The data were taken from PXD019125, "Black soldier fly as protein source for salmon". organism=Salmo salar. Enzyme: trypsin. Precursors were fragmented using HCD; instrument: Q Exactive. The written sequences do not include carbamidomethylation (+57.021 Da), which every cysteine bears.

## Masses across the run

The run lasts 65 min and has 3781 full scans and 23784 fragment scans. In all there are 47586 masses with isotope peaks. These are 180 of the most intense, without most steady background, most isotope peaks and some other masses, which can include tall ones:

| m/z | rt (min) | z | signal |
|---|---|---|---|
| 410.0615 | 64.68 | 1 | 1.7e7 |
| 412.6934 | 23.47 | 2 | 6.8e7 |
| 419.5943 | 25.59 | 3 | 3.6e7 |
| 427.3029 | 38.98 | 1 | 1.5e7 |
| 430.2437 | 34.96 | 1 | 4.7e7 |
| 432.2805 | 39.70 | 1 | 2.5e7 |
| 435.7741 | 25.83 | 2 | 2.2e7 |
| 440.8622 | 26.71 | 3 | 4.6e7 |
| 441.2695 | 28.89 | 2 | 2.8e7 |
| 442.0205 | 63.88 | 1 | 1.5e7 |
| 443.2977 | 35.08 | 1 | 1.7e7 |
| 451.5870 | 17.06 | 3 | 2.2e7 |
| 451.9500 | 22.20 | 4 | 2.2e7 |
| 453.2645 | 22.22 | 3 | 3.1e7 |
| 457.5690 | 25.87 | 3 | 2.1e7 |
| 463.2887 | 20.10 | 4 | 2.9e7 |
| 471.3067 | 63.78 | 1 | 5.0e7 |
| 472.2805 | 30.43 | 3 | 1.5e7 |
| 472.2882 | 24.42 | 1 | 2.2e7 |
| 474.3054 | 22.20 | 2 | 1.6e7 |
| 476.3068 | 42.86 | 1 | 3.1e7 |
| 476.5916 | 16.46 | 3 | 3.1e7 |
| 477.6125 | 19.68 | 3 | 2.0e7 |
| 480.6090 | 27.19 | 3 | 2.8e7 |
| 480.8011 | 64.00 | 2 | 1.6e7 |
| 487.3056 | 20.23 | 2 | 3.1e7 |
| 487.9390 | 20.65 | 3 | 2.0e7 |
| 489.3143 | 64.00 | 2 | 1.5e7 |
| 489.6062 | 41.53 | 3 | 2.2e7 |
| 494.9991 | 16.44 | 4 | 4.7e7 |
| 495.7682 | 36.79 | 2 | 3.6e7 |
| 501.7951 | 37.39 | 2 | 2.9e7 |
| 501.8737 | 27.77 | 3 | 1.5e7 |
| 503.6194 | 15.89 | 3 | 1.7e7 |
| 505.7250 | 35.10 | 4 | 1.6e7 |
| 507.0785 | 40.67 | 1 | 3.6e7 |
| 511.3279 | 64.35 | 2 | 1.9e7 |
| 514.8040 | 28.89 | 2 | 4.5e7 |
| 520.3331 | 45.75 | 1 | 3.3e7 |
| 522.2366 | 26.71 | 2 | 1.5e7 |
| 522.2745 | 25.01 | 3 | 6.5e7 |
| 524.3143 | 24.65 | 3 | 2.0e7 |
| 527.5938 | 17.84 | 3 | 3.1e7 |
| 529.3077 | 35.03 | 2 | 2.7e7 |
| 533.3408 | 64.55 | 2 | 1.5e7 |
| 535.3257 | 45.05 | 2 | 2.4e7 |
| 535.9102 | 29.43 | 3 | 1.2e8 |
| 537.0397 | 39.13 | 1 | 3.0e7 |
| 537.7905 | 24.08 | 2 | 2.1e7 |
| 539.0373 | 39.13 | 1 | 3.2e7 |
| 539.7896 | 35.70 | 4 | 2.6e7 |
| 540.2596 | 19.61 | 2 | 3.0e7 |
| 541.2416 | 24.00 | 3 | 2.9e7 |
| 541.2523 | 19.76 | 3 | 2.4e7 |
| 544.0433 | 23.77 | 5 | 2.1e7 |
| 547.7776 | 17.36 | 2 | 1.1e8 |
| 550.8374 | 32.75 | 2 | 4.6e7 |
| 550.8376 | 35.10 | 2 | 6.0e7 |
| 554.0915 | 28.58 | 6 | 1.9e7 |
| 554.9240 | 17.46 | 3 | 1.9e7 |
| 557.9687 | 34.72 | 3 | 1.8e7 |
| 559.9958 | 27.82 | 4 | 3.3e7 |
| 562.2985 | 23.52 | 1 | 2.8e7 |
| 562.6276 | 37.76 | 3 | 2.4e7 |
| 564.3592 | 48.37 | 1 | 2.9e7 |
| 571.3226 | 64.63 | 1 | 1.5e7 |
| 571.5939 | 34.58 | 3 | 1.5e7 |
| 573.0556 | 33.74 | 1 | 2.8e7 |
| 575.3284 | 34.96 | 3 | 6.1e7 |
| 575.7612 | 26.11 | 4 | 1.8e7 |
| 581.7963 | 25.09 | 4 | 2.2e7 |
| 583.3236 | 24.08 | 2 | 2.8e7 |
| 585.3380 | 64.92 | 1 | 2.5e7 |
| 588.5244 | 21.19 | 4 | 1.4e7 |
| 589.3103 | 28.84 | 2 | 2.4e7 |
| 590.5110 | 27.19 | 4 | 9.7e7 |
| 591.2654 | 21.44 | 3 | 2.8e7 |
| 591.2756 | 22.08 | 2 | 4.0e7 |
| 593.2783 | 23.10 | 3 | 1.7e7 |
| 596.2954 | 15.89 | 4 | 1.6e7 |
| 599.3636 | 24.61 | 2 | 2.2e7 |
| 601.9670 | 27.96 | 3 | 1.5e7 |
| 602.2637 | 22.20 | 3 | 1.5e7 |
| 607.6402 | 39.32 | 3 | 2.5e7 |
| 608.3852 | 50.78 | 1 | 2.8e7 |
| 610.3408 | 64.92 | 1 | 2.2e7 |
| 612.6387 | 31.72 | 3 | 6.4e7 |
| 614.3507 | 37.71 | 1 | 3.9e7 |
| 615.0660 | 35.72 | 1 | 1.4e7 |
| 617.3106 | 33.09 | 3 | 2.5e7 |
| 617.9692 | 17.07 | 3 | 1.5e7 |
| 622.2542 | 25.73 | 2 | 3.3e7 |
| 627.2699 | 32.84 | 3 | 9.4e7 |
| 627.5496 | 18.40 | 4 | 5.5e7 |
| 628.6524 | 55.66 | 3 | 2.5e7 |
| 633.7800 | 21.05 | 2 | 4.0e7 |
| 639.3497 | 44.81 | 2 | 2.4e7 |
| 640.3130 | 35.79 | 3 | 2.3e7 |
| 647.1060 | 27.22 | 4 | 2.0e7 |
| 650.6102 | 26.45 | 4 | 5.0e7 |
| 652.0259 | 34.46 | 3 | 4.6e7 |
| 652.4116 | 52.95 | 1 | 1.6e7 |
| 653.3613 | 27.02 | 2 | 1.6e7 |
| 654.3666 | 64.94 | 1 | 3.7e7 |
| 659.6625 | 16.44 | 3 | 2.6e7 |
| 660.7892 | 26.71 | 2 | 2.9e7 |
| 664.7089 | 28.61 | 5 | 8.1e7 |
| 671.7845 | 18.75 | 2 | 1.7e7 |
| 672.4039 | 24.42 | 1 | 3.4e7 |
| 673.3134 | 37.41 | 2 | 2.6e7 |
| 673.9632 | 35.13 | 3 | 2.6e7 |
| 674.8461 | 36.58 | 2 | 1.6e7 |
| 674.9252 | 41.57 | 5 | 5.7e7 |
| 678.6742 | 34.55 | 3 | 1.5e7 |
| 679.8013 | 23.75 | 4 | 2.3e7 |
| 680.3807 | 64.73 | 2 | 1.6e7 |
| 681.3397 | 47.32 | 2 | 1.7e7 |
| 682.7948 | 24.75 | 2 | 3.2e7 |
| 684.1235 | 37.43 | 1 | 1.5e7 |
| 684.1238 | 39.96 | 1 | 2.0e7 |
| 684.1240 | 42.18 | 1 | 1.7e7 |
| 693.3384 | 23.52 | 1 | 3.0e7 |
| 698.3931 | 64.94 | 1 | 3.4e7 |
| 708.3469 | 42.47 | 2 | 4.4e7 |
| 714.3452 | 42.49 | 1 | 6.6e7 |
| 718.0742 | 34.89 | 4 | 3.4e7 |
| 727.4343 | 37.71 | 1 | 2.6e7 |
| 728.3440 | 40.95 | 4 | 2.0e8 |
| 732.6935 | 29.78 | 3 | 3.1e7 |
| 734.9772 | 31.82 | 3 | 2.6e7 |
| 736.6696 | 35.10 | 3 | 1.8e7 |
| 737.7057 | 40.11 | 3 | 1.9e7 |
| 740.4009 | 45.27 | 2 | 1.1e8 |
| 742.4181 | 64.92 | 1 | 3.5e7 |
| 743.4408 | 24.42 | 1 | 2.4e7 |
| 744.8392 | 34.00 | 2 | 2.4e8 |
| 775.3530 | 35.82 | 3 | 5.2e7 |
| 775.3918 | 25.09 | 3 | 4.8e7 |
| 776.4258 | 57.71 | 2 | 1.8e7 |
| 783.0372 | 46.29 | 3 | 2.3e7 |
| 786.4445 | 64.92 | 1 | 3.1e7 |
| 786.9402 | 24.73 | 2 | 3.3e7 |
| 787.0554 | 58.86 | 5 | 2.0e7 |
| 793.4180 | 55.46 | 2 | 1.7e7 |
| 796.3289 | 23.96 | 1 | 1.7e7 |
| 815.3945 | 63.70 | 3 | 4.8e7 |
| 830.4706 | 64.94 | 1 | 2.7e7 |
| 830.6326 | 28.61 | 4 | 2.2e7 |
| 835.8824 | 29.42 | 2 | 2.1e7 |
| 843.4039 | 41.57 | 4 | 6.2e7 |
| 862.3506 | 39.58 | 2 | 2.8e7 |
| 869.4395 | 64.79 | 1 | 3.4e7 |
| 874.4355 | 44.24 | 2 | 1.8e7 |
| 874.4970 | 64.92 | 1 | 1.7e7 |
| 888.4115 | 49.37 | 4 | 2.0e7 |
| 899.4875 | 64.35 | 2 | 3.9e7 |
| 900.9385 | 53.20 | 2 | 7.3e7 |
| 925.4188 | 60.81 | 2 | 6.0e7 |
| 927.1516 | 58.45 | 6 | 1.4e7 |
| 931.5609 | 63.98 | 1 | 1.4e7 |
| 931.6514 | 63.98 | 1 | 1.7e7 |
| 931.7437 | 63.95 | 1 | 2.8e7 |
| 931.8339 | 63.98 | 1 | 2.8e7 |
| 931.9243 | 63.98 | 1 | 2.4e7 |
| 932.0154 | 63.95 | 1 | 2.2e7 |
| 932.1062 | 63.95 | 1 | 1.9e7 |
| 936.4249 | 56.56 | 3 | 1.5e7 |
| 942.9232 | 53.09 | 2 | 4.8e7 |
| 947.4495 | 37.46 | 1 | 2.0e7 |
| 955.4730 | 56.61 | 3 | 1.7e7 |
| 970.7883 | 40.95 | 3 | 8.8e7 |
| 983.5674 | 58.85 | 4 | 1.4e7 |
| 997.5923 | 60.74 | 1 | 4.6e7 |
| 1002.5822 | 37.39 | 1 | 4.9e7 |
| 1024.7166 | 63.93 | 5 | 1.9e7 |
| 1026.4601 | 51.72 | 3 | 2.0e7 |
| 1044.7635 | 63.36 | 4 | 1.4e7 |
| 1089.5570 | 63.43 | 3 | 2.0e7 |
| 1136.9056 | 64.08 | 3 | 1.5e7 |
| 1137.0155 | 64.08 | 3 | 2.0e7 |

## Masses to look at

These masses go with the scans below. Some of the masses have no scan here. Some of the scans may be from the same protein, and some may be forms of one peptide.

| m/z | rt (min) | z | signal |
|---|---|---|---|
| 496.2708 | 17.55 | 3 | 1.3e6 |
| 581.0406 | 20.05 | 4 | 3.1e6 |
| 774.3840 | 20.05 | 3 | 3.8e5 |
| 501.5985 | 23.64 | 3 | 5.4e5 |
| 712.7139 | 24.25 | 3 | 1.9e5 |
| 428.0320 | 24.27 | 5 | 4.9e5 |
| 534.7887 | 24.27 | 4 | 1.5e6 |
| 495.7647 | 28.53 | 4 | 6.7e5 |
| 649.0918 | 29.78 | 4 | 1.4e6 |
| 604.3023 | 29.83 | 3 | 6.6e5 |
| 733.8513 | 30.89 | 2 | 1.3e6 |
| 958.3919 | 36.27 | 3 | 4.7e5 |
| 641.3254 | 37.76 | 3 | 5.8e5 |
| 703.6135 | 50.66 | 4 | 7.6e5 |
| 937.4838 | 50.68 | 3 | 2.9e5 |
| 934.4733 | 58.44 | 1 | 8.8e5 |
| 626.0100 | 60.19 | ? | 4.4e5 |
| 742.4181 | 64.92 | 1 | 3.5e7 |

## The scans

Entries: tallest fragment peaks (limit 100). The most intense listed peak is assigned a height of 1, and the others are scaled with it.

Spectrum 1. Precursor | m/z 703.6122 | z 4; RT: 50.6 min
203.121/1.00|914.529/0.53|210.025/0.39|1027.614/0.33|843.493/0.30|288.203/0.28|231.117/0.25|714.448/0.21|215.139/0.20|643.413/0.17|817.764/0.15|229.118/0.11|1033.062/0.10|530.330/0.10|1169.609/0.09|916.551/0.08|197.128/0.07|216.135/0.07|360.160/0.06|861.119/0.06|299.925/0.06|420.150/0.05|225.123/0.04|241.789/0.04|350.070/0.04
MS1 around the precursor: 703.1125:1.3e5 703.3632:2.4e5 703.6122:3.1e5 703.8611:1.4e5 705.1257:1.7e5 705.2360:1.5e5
Assignments: 203.12 [a2]; 914.53 [y8]; 1027.61 [y9]; 843.49 [y7]; 288.20 [y2]; 231.12 [b2]; 714.45 [y6]; 643.41 [y5]; 229.12 [internal-VE]; 530.33 [y4]; 216.14 [internal-SK]; 360.16 [b3]
Peptide call: MVEIDSAGTKQDYESKLAEALIELR via the M+2 peak
Certainty: 85%
Protein: a variant or close relative of Lamin-A-like (LOC106605311, A0A1S3RVF7)

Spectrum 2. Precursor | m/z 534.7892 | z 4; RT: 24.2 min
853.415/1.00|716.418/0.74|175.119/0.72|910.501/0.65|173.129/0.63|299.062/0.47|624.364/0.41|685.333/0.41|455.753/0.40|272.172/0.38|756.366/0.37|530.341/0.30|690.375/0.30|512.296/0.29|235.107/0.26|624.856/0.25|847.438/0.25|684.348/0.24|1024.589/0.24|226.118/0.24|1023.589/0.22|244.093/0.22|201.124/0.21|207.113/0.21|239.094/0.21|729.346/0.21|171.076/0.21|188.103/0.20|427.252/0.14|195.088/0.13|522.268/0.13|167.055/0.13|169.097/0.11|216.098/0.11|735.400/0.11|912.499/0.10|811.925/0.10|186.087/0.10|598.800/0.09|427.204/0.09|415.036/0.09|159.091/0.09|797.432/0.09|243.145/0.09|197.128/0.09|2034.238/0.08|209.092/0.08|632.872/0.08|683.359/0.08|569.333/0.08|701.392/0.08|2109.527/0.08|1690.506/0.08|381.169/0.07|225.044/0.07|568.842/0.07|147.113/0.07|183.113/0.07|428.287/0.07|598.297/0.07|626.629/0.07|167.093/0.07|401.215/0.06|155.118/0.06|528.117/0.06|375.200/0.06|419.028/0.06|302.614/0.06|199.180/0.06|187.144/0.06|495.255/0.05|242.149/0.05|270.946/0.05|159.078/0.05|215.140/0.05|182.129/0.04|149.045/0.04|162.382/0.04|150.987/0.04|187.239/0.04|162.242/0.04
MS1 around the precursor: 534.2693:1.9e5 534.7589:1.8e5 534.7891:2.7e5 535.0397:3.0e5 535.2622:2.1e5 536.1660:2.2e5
Assignments: 716.42 [y5]; 175.12 [y1]; 910.50 [y7]; 173.13 [a2]; 624.36 [y10-NH3++]; 455.75 [y7++]; 530.34 [y4]; 690.38 [y11++]; 512.30 [y8++]; 847.44 [y14++]; 1024.59 [y8 isotope]; 1023.59 [y8]; 201.12 [b2]; 811.93 [y13++]; 159.09 [W immonium]; 632.87 [y10++]; 381.17 [internal-GHW]; 568.84 [y9++]; 183.11 [b2-H2O]; 401.22 [internal-SNKA]
Peptide call: LSNKANEDQLLGHWQVKR
Certainty: 99%
Protein: Lamin-A-like (LOC106605311, A0A1S3RVF7)

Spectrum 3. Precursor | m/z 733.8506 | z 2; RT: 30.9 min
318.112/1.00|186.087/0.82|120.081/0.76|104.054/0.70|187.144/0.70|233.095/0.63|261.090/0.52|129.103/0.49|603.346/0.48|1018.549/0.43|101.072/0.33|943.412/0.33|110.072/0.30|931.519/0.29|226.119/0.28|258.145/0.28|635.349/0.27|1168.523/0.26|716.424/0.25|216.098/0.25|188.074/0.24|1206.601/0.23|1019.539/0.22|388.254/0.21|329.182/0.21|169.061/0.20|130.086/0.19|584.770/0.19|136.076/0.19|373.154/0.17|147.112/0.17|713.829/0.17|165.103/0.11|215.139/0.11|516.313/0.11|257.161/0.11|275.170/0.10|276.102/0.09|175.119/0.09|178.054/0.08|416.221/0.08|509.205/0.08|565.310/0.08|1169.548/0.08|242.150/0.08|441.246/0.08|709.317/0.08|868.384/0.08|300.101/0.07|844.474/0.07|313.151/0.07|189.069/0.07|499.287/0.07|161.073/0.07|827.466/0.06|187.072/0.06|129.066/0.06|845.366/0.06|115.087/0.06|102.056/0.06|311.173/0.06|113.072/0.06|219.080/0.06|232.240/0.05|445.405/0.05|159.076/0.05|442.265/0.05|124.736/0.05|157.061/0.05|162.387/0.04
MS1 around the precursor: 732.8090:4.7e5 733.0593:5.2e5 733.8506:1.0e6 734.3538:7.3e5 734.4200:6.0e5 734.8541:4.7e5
Assignments: 318.11 [b3]; 104.05 [M immonium]; 233.10 [a2]; 261.09 [b2]; 129.10 [y1-H2O]; 603.35 [y5]; 1018.55 [y9]; 101.07 [Q immonium]; 931.52 [y8]; 258.15 [y2-NH3]; 716.42 [y6]; 216.10 [internal-SQ]; 1206.60 [y11]; 388.25 [y3]; 329.18 [internal-SQL]; 169.06 [internal-EG-H2O]; 130.09 [y1-NH3]; 147.11 [y1]; 516.31 [y4]; 257.16 [y2-H2O]; 275.17 [y2]; 276.10 [internal-GMS]; 242.15 [internal-QL]; 300.10 [b3-H2O]; 844.47 [y7]; 189.07 [internal-GM]; 499.29 [y4-NH3]; 161.07 [internal-GM-CO]; 827.47 [y7-NH3]; 187.07 [internal-EG]; 102.06 [E immonium]; 311.17 [internal-SQL-H2O]; 219.08 [internal-MS]; 159.08 [internal-EG-CO]; 442.27 [internal-LSQL]
Peptide call: MEGMSSQLSQLQK
Certainty: 99%
Protein: Lamin-A-like (LOC106605311, A0A1S3RVF7)

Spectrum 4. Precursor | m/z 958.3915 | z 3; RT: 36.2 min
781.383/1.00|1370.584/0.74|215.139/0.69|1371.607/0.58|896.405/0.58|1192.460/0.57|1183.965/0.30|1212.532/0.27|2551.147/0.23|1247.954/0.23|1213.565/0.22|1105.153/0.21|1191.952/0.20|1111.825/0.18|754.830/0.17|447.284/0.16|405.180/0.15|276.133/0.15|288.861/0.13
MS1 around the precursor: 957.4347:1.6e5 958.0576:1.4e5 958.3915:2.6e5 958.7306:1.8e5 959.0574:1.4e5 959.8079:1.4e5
Assignments: 781.38 [y6]; 1370.58 [y12]; 215.14 [b2]; 896.41 [y7]; 1192.46 [y21++ isotope]; 1212.53 [y10]; 1191.95 [y21++]; 276.13 [internal-FQ]
Peptide call: TLFQEDDDDDGNHSACGVDSEYNLR via the M+1 peak
Certainty: 90%
Protein: a variant or close relative of Lamin-A-like (LOC106605311, A0A1S3RVF7)

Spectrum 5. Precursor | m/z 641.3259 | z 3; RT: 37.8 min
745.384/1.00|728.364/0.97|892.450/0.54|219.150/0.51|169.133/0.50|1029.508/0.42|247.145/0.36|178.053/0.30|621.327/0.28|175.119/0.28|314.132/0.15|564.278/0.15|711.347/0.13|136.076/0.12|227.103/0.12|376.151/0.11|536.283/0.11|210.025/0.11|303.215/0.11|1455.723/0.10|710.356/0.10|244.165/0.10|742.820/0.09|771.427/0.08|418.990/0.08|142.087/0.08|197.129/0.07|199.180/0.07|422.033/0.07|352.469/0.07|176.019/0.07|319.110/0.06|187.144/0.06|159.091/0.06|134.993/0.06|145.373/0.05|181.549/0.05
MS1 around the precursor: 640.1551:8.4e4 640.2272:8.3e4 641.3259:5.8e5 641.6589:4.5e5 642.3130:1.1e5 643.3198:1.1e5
Assignments: 745.38 [y6]; 728.36 [y12++]; 892.45 [y7]; 169.13 [internal-PV-CO]; 1029.51 [y8]; 175.12 [y1]; 314.13 [internal-PES]; 564.28 [internal-PESIH]; 711.35 [internal-PESIHF]; 227.10 [internal-EP]; 303.22 [y2]; 1455.72 [y12]; 142.09 [b1]; 197.13 [internal-PV]
Peptide call: (+42.01)-VEPVPESIHFPSEEKR
Certainty: 90%
Protein: isoleucine--tRNA ligase (iars1, A0ABM3DS11)

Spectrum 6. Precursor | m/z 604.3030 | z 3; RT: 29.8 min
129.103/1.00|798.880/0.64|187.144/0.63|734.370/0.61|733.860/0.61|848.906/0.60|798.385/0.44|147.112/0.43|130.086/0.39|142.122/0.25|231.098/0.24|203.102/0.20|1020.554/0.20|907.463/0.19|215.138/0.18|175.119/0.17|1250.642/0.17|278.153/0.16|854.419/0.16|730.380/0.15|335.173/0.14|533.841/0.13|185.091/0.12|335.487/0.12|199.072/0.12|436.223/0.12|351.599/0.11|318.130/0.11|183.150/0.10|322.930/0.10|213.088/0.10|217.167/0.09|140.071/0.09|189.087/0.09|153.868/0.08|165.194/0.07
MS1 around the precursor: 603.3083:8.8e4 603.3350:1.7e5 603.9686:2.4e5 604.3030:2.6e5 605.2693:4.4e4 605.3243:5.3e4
Assignments: 129.10 [y1-H2O]; 798.88 [y14++ isotope]; 187.14 [a2]; 733.86 [y13++]; 848.91 [y15++]; 798.39 [y14++]; 147.11 [y1]; 130.09 [y1-NH3]; 231.10 [internal-TE]; 203.10 [internal-TE-CO]; 1020.55 [y9]; 907.46 [y8]; 215.14 [b2]; 1250.64 [y11]; 278.15 [y2]; 335.17 [y3]; 436.22 [y4]; 318.13 [internal-TES]; 213.09 [internal-TE-H2O]
Peptide call: ITESETEISREVTGMK via the M+1 peak
Certainty: 99%
Protein: Lamin-A-like (LOC106605311, A0A1S3RVF7)

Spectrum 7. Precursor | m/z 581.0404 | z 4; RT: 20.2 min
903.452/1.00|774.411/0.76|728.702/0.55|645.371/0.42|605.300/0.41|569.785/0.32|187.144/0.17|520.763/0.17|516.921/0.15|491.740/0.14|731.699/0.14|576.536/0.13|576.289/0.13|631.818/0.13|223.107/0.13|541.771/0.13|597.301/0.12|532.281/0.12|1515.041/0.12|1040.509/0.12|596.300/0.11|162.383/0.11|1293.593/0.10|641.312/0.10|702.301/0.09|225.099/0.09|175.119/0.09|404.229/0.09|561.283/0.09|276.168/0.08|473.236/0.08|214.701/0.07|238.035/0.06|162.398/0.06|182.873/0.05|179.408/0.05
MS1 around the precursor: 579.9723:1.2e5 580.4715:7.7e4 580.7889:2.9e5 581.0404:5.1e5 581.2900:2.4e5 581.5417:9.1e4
Assignments: 903.45 [y7]; 774.41 [y6]; 645.37 [y5]; 605.30 [b12++]; 569.79 [b11++]; 520.76 [y8++]; 491.74 [b9++]; 576.54 [precursor-NH3++++]; 576.29 [precursor-H2O++++]; 631.82 [b13-H2O++]; 532.28 [y4]; 1040.51 [y8]; 596.30 [b12-H2O++]; 225.10 [b2]; 175.12 [y1]; 404.23 [y3]; 276.17 [y2]; 473.24 [b14+++]
Peptide call: HSADRNSTLVGAAHEELQQTR via the M+1 peak
Certainty: 99%
Protein: Lamin-A-like (LOC106605311, A0A1S3RVF7)

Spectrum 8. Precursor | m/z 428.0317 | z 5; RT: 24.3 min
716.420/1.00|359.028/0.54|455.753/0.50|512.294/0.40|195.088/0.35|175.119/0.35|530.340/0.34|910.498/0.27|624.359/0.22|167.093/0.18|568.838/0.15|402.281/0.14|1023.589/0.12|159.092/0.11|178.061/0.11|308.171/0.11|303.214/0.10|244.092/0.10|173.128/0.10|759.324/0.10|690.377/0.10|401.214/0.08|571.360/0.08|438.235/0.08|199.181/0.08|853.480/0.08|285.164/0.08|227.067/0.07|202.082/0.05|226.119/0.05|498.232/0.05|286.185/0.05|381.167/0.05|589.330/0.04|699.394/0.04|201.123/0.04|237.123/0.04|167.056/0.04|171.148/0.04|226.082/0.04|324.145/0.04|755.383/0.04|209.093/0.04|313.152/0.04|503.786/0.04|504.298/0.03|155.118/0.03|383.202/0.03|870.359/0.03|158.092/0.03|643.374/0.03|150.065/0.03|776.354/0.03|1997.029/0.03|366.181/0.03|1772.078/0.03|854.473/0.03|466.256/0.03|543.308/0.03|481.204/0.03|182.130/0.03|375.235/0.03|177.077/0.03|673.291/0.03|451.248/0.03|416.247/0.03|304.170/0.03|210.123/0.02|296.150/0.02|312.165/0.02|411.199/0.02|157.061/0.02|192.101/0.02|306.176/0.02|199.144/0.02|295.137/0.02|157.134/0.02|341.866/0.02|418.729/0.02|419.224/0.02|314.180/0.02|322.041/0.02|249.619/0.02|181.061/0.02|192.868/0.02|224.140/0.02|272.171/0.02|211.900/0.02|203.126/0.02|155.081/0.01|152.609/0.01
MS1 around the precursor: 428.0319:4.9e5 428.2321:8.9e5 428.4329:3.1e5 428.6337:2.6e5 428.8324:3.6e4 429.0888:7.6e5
The same neutral mass as scan 2, at another charge and at about the same time. The peaks in common include scan 2's y4, y5, y7, y7++, y8, y8++, y9++ and y11++.
Assignments: 716.42 [y5]; 455.75 [y7++]; 512.29 [y8++]; 195.09 [internal-GH]; 175.12 [y1]; 530.34 [y4]; 910.50 [y7]; 624.36 [y10-NH3++]; 167.09 [internal-GH-CO]; 568.84 [y9++]; 402.28 [y3]; 1023.59 [y8]; 159.09 [W immonium]; 308.17 [internal-LGH]; 303.21 [y2]; 244.09 [internal-NE]; 173.13 [a2]; 690.38 [y11++]; 401.21 [internal-SNKA]; 853.48 [y6]; 285.16 [y6+++]; 202.08 [internal-SN]; 286.19 [y2-NH3]; 381.17 [internal-GHW]; 699.39 [y5-NH3]; 201.12 [b2]; 226.08 [internal-NE-H2O]; 324.15 [internal-HW]; 503.79 [y8-NH3++]; 158.09 [y1-NH3]; 304.17 [y7+++]; 296.15 [internal-HW-CO]; 341.87 [y8+++]; 418.73 [y6-NH3++]; 314.18 [internal-NKA]
Peptide call: LSNKANEDQLLGHWQVKR
Certainty: 99%
Protein: Lamin-A-like (LOC106605311, A0A1S3RVF7)

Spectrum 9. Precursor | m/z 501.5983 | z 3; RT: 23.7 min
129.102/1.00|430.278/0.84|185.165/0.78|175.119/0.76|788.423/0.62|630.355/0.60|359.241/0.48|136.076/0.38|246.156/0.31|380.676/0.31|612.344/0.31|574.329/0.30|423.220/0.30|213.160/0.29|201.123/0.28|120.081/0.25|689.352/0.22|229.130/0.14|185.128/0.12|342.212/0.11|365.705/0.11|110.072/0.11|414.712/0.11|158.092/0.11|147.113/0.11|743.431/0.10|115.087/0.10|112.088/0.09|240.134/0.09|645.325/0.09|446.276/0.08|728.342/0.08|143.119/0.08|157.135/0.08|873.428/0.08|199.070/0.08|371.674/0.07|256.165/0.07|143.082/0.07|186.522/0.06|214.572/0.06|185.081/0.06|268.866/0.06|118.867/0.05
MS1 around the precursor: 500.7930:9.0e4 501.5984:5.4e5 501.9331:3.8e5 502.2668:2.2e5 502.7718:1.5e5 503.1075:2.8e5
Assignments: 430.28 [y4]; 175.12 [y1]; 630.36 [y6]; 359.24 [y3]; 246.16 [y2]; 380.68 [b7++]; 612.34 [y6-H2O]; 229.13 [y2-NH3]; 185.13 [internal-AL]; 342.21 [y3-NH3]; 158.09 [y1-NH3]; 743.43 [y7]; 115.09 [internal-AA-CO]; 112.09 [R-NH3 immonium]; 645.33 [b6]; 157.14 [internal-AL-CO]; 873.43 [b8]; 371.67 [b7-H2O++]; 256.17 [internal-AAL]; 143.08 [internal-AA]
Peptide call: N(+0.98)GKKESDLEAALAR
Certainty: 75%
Protein: Lamin-A-like (LOC106605311, A0A1S3RVF7), if the peptide is right

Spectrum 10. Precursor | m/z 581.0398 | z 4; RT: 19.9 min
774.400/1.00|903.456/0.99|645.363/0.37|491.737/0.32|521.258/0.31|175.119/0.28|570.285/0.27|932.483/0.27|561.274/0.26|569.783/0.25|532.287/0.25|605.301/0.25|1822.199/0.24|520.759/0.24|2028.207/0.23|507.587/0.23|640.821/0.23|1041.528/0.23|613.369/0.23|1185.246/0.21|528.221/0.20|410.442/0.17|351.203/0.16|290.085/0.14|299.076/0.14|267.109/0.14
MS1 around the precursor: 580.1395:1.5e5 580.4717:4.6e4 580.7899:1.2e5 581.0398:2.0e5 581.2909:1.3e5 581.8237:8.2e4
Assignments: 774.40 [y6]; 903.46 [y7]; 645.36 [y5]; 491.74 [b9++]; 521.26 [y8++ isotope]; 175.12 [y1]; 570.29 [b11++ isotope]; 561.27 [b11-NH3++]; 569.78 [b11++]; 532.29 [y4]; 605.30 [b12++]; 520.76 [y8++]; 640.82 [b13++]; 267.11 [internal-HE]
Peptide call: HSADRNSTLVGAAHEELQQTR via the M+1 peak
Certainty: 90%
Protein: Lamin-A-like (LOC106605311, A0A1S3RVF7)

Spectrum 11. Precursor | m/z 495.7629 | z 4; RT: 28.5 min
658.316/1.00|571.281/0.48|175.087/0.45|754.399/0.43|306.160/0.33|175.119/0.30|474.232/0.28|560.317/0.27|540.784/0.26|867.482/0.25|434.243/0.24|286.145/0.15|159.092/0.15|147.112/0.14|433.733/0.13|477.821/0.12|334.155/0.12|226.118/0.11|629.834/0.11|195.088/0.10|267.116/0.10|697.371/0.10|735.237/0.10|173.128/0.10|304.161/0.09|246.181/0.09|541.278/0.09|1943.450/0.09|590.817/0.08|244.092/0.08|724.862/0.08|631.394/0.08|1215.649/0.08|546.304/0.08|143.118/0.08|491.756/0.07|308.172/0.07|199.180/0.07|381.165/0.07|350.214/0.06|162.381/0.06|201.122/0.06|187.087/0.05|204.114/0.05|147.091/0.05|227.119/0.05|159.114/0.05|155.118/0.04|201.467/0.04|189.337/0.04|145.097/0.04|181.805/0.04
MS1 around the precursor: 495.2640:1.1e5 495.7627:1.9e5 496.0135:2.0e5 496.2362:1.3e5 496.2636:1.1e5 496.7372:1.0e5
Compared with scan 8, the neutral mass is about 156.10 Da lighter. Recurring here: that scan's b2. Moved by the same mass: scan 8's y2 to 147.11 (y1 here), y3 to 246.18 (y2 here), y5 to 560.32 (y4 here), y6 to 697.37 (y5 here), y7 to 754.40 (y6 here).
Assignments: 754.40 [y6]; 306.16 [b6-NH3++]; 560.32 [y4]; 867.48 [y7]; 434.24 [y7++]; 159.09 [W immonium]; 147.11 [y1]; 697.37 [y5]; 173.13 [a2]; 246.18 [y2]; 724.86 [y12-H2O++]; 546.30 [y9-NH3++]; 308.17 [internal-LGH]; 381.17 [internal-GHW]; 201.12 [b2]
Peptide call: LSNKANEDQLLGHWQVK
Certainty: 90%
Protein: Lamin-A-like (LOC106605311, A0A1S3RVF7)

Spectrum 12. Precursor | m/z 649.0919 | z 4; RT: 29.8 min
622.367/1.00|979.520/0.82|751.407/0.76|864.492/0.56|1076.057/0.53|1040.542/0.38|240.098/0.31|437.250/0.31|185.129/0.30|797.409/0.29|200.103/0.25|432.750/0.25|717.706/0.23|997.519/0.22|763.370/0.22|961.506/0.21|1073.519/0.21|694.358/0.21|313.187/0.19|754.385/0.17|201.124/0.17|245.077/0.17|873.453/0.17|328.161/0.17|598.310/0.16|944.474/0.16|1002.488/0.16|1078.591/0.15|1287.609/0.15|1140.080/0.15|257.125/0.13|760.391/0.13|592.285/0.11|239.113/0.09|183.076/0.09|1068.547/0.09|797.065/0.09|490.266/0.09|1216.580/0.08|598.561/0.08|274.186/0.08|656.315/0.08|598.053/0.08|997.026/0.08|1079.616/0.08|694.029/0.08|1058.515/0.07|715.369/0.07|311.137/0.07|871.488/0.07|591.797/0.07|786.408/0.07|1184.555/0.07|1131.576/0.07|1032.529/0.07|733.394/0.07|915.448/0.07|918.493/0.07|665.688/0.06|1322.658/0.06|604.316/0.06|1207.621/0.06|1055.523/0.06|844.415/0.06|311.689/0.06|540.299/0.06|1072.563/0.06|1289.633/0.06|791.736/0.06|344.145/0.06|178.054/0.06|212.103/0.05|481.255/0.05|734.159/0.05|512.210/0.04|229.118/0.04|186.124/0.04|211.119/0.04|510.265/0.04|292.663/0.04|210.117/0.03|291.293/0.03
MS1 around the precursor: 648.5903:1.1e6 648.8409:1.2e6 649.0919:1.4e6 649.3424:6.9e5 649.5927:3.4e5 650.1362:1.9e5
Assignments: 622.37 [y5]; 979.52 [y8]; 751.41 [y6]; 864.49 [y7]; 1076.06 [y20++]; 1040.54 [y19++]; 437.25 [y3]; 185.13 [b2]; 200.10 [internal-AQ]; 432.75 [y7++]; 717.71 [y20+++]; 997.52 [y18++ isotope]; 961.51 [y17++]; 694.36 [y19+++ isotope]; 313.19 [b3]; 201.12 [internal-VT]; 245.08 [internal-DE]; 328.16 [internal-AQQ]; 1078.59 [y9]; 1140.08 [y21++]; 257.13 [internal-QQ]; 760.39 [y21+++]; 490.27 [y8++]; 274.19 [y2]; 997.03 [y18++]; 694.03 [y19+++]; 1131.58 [y21-NH3++]; 733.39 [y6-H2O]; 1322.66 [y11]; 604.32 [y10++]; 1207.62 [y10]; 311.69 [y5++]; 344.15 [internal-VDE]; 481.26 [y8-H2O++]; 229.12 [internal-EV]; 186.12 [internal-GK]
Peptide call: IAQQASASGRVTVDEVDLEGKYVR via the M+2 peak
Certainty: 99%
Protein: Lamin-A-like (LOC106605311, A0A1S3RVF7)

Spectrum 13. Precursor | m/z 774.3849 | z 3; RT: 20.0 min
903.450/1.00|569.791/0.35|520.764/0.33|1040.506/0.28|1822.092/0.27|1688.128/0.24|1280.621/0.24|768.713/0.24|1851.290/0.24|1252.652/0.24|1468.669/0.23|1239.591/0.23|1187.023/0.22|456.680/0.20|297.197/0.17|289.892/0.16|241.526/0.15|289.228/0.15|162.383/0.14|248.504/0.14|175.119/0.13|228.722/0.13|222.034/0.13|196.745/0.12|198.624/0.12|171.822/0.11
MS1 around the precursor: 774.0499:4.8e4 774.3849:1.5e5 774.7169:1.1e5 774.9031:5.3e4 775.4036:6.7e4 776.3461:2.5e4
Assignments: 903.45 [y7]; 569.79 [b11++]; 520.76 [y8++]; 1040.51 [y8]; 1280.62 [b13]; 1239.59 [y11]; 175.12 [y1]
Peptide call: HSADRNSTLVGAAHEELQQTR via the M+1 peak
Certainty: 90%
Protein: Lamin-A-like (LOC106605311, A0A1S3RVF7)

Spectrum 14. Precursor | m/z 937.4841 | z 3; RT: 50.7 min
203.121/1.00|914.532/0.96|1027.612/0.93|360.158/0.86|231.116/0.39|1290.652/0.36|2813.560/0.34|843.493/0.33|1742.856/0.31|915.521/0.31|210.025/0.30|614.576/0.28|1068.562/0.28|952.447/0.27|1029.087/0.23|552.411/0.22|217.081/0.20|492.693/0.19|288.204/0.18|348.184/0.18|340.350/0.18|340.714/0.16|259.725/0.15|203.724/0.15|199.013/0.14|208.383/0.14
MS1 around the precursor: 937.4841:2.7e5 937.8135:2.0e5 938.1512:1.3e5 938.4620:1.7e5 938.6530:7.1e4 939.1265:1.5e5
Assignments: 203.12 [a2]; 914.53 [y8]; 1027.61 [y9]; 360.16 [b3]; 231.12 [b2]; 1290.65 [y23++]; 843.49 [y7]; 1068.56 [y19++]; 217.08 [internal-ES]; 288.20 [y2]
Peptide call: MVEIDSAGTKQ(+0.98)DYESKLAEALIELR
Certainty: 45%
Not ruled out: MVEIDSAGTKQDYESKLAEALIELR via the M+1 peak (confidence 45%)
The 1 Da shift has two readings: isotope or deamidation.
Protein: a variant or close relative of Lamin-A-like (LOC106605311, A0A1S3RVF7)

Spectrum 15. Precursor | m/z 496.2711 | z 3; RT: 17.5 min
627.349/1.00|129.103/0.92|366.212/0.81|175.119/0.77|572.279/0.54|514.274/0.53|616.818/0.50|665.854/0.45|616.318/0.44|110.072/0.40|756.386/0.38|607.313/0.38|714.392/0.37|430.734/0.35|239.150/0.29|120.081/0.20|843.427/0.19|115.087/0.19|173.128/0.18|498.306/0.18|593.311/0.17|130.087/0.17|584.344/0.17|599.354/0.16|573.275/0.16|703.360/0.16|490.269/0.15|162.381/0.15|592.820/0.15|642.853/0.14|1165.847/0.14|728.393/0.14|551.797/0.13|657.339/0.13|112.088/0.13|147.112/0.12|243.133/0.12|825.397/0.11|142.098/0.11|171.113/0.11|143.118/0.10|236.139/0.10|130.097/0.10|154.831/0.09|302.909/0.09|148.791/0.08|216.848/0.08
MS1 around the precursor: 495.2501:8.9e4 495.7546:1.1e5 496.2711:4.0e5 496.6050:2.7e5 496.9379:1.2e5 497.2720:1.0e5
Assignments: 627.35 [b5]; 366.21 [y6++]; 175.12 [y1]; 514.27 [b9++]; 616.82 [y10++ isotope]; 616.32 [y10++]; 756.39 [b6]; 607.31 [y10-H2O++]; 714.39 [y6-NH3]; 430.73 [y7++]; 239.15 [b2-NH3]; 120.08 [b2-NH3++]; 843.43 [b7]; 498.31 [b4]; 599.35 [a5]; 490.27 [precursor-H2O+++]; 728.39 [a6]; 551.80 [y9++]; 112.09 [R-NH3 immonium]; 243.13 [internal-EL]; 825.40 [b7-H2O]
Peptide call: VRELEESLARER
Certainty: 99%
Protein: Lamin-A-like (LOC106605311, A0A1S3RVF7)

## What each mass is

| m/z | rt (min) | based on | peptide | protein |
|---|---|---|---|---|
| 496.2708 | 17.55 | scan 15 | VRELEESLARER | Lamin-A-like (A0A1S3RVF7) |
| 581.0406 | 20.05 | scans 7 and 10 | HSADRNSTLVGAAHEELQQTR via the M+1 peak | Lamin-A-like (A0A1S3RVF7) |
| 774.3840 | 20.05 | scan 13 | HSADRNSTLVGAAHEELQQTR via the M+1 peak | Lamin-A-like (A0A1S3RVF7) |
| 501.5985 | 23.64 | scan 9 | N(+0.98)GKKESDLEAALAR (uncertain) | Lamin-A-like (A0A1S3RVF7), if the peptide is right |
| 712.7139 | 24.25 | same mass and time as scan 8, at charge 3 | LSNKANEDQLLGHWQVKR | Lamin-A-like (A0A1S3RVF7) |
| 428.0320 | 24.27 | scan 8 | LSNKANEDQLLGHWQVKR | Lamin-A-like (A0A1S3RVF7) |
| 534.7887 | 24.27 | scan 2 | LSNKANEDQLLGHWQVKR | Lamin-A-like (A0A1S3RVF7) |
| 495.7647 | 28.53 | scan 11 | LSNKANEDQLLGHWQVK | Lamin-A-like (A0A1S3RVF7) |
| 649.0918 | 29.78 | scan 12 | IAQQASASGRVTVDEVDLEGKYVR via the M+2 peak | Lamin-A-like (A0A1S3RVF7) |
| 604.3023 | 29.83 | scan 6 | ITESETEISREVTGMK via the M+1 peak | Lamin-A-like (A0A1S3RVF7) |
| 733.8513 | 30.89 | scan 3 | MEGMSSQLSQLQK | Lamin-A-like (A0A1S3RVF7) |
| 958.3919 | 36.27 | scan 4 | TLFQEDDDDDGNHSACGVDSEYNLR via the M+1 peak | a variant or close relative of Lamin-A-like (A0A1S3RVF7) |
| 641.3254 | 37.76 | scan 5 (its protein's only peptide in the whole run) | (+42.01)-VEPVPESIHFPSEEKR | iars1 (rests on one peptide) |
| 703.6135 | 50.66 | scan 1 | MVEIDSAGTKQDYESKLAEALIELR via the M+2 peak | a variant or close relative of Lamin-A-like (A0A1S3RVF7) |
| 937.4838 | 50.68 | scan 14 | MVEIDSAGTKQ(+0.98)DYESKLAEALIELR (uncertain) | a variant or close relative of Lamin-A-like (A0A1S3RVF7) |
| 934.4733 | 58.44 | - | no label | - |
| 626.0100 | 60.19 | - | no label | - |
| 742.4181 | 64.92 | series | probably an ethoxylated polymer, in a series 44.026 Da apart in neutral mass | - |

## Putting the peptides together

- Scans 1, 2, 3, 4, 6, 7, 8, 10, 11, 12, 13, 14 and 15: 9 peptides of Lamin-A-like (LOC106605311, A0A1S3RVF7) or of its close relatives. Scan 9 may belong here too.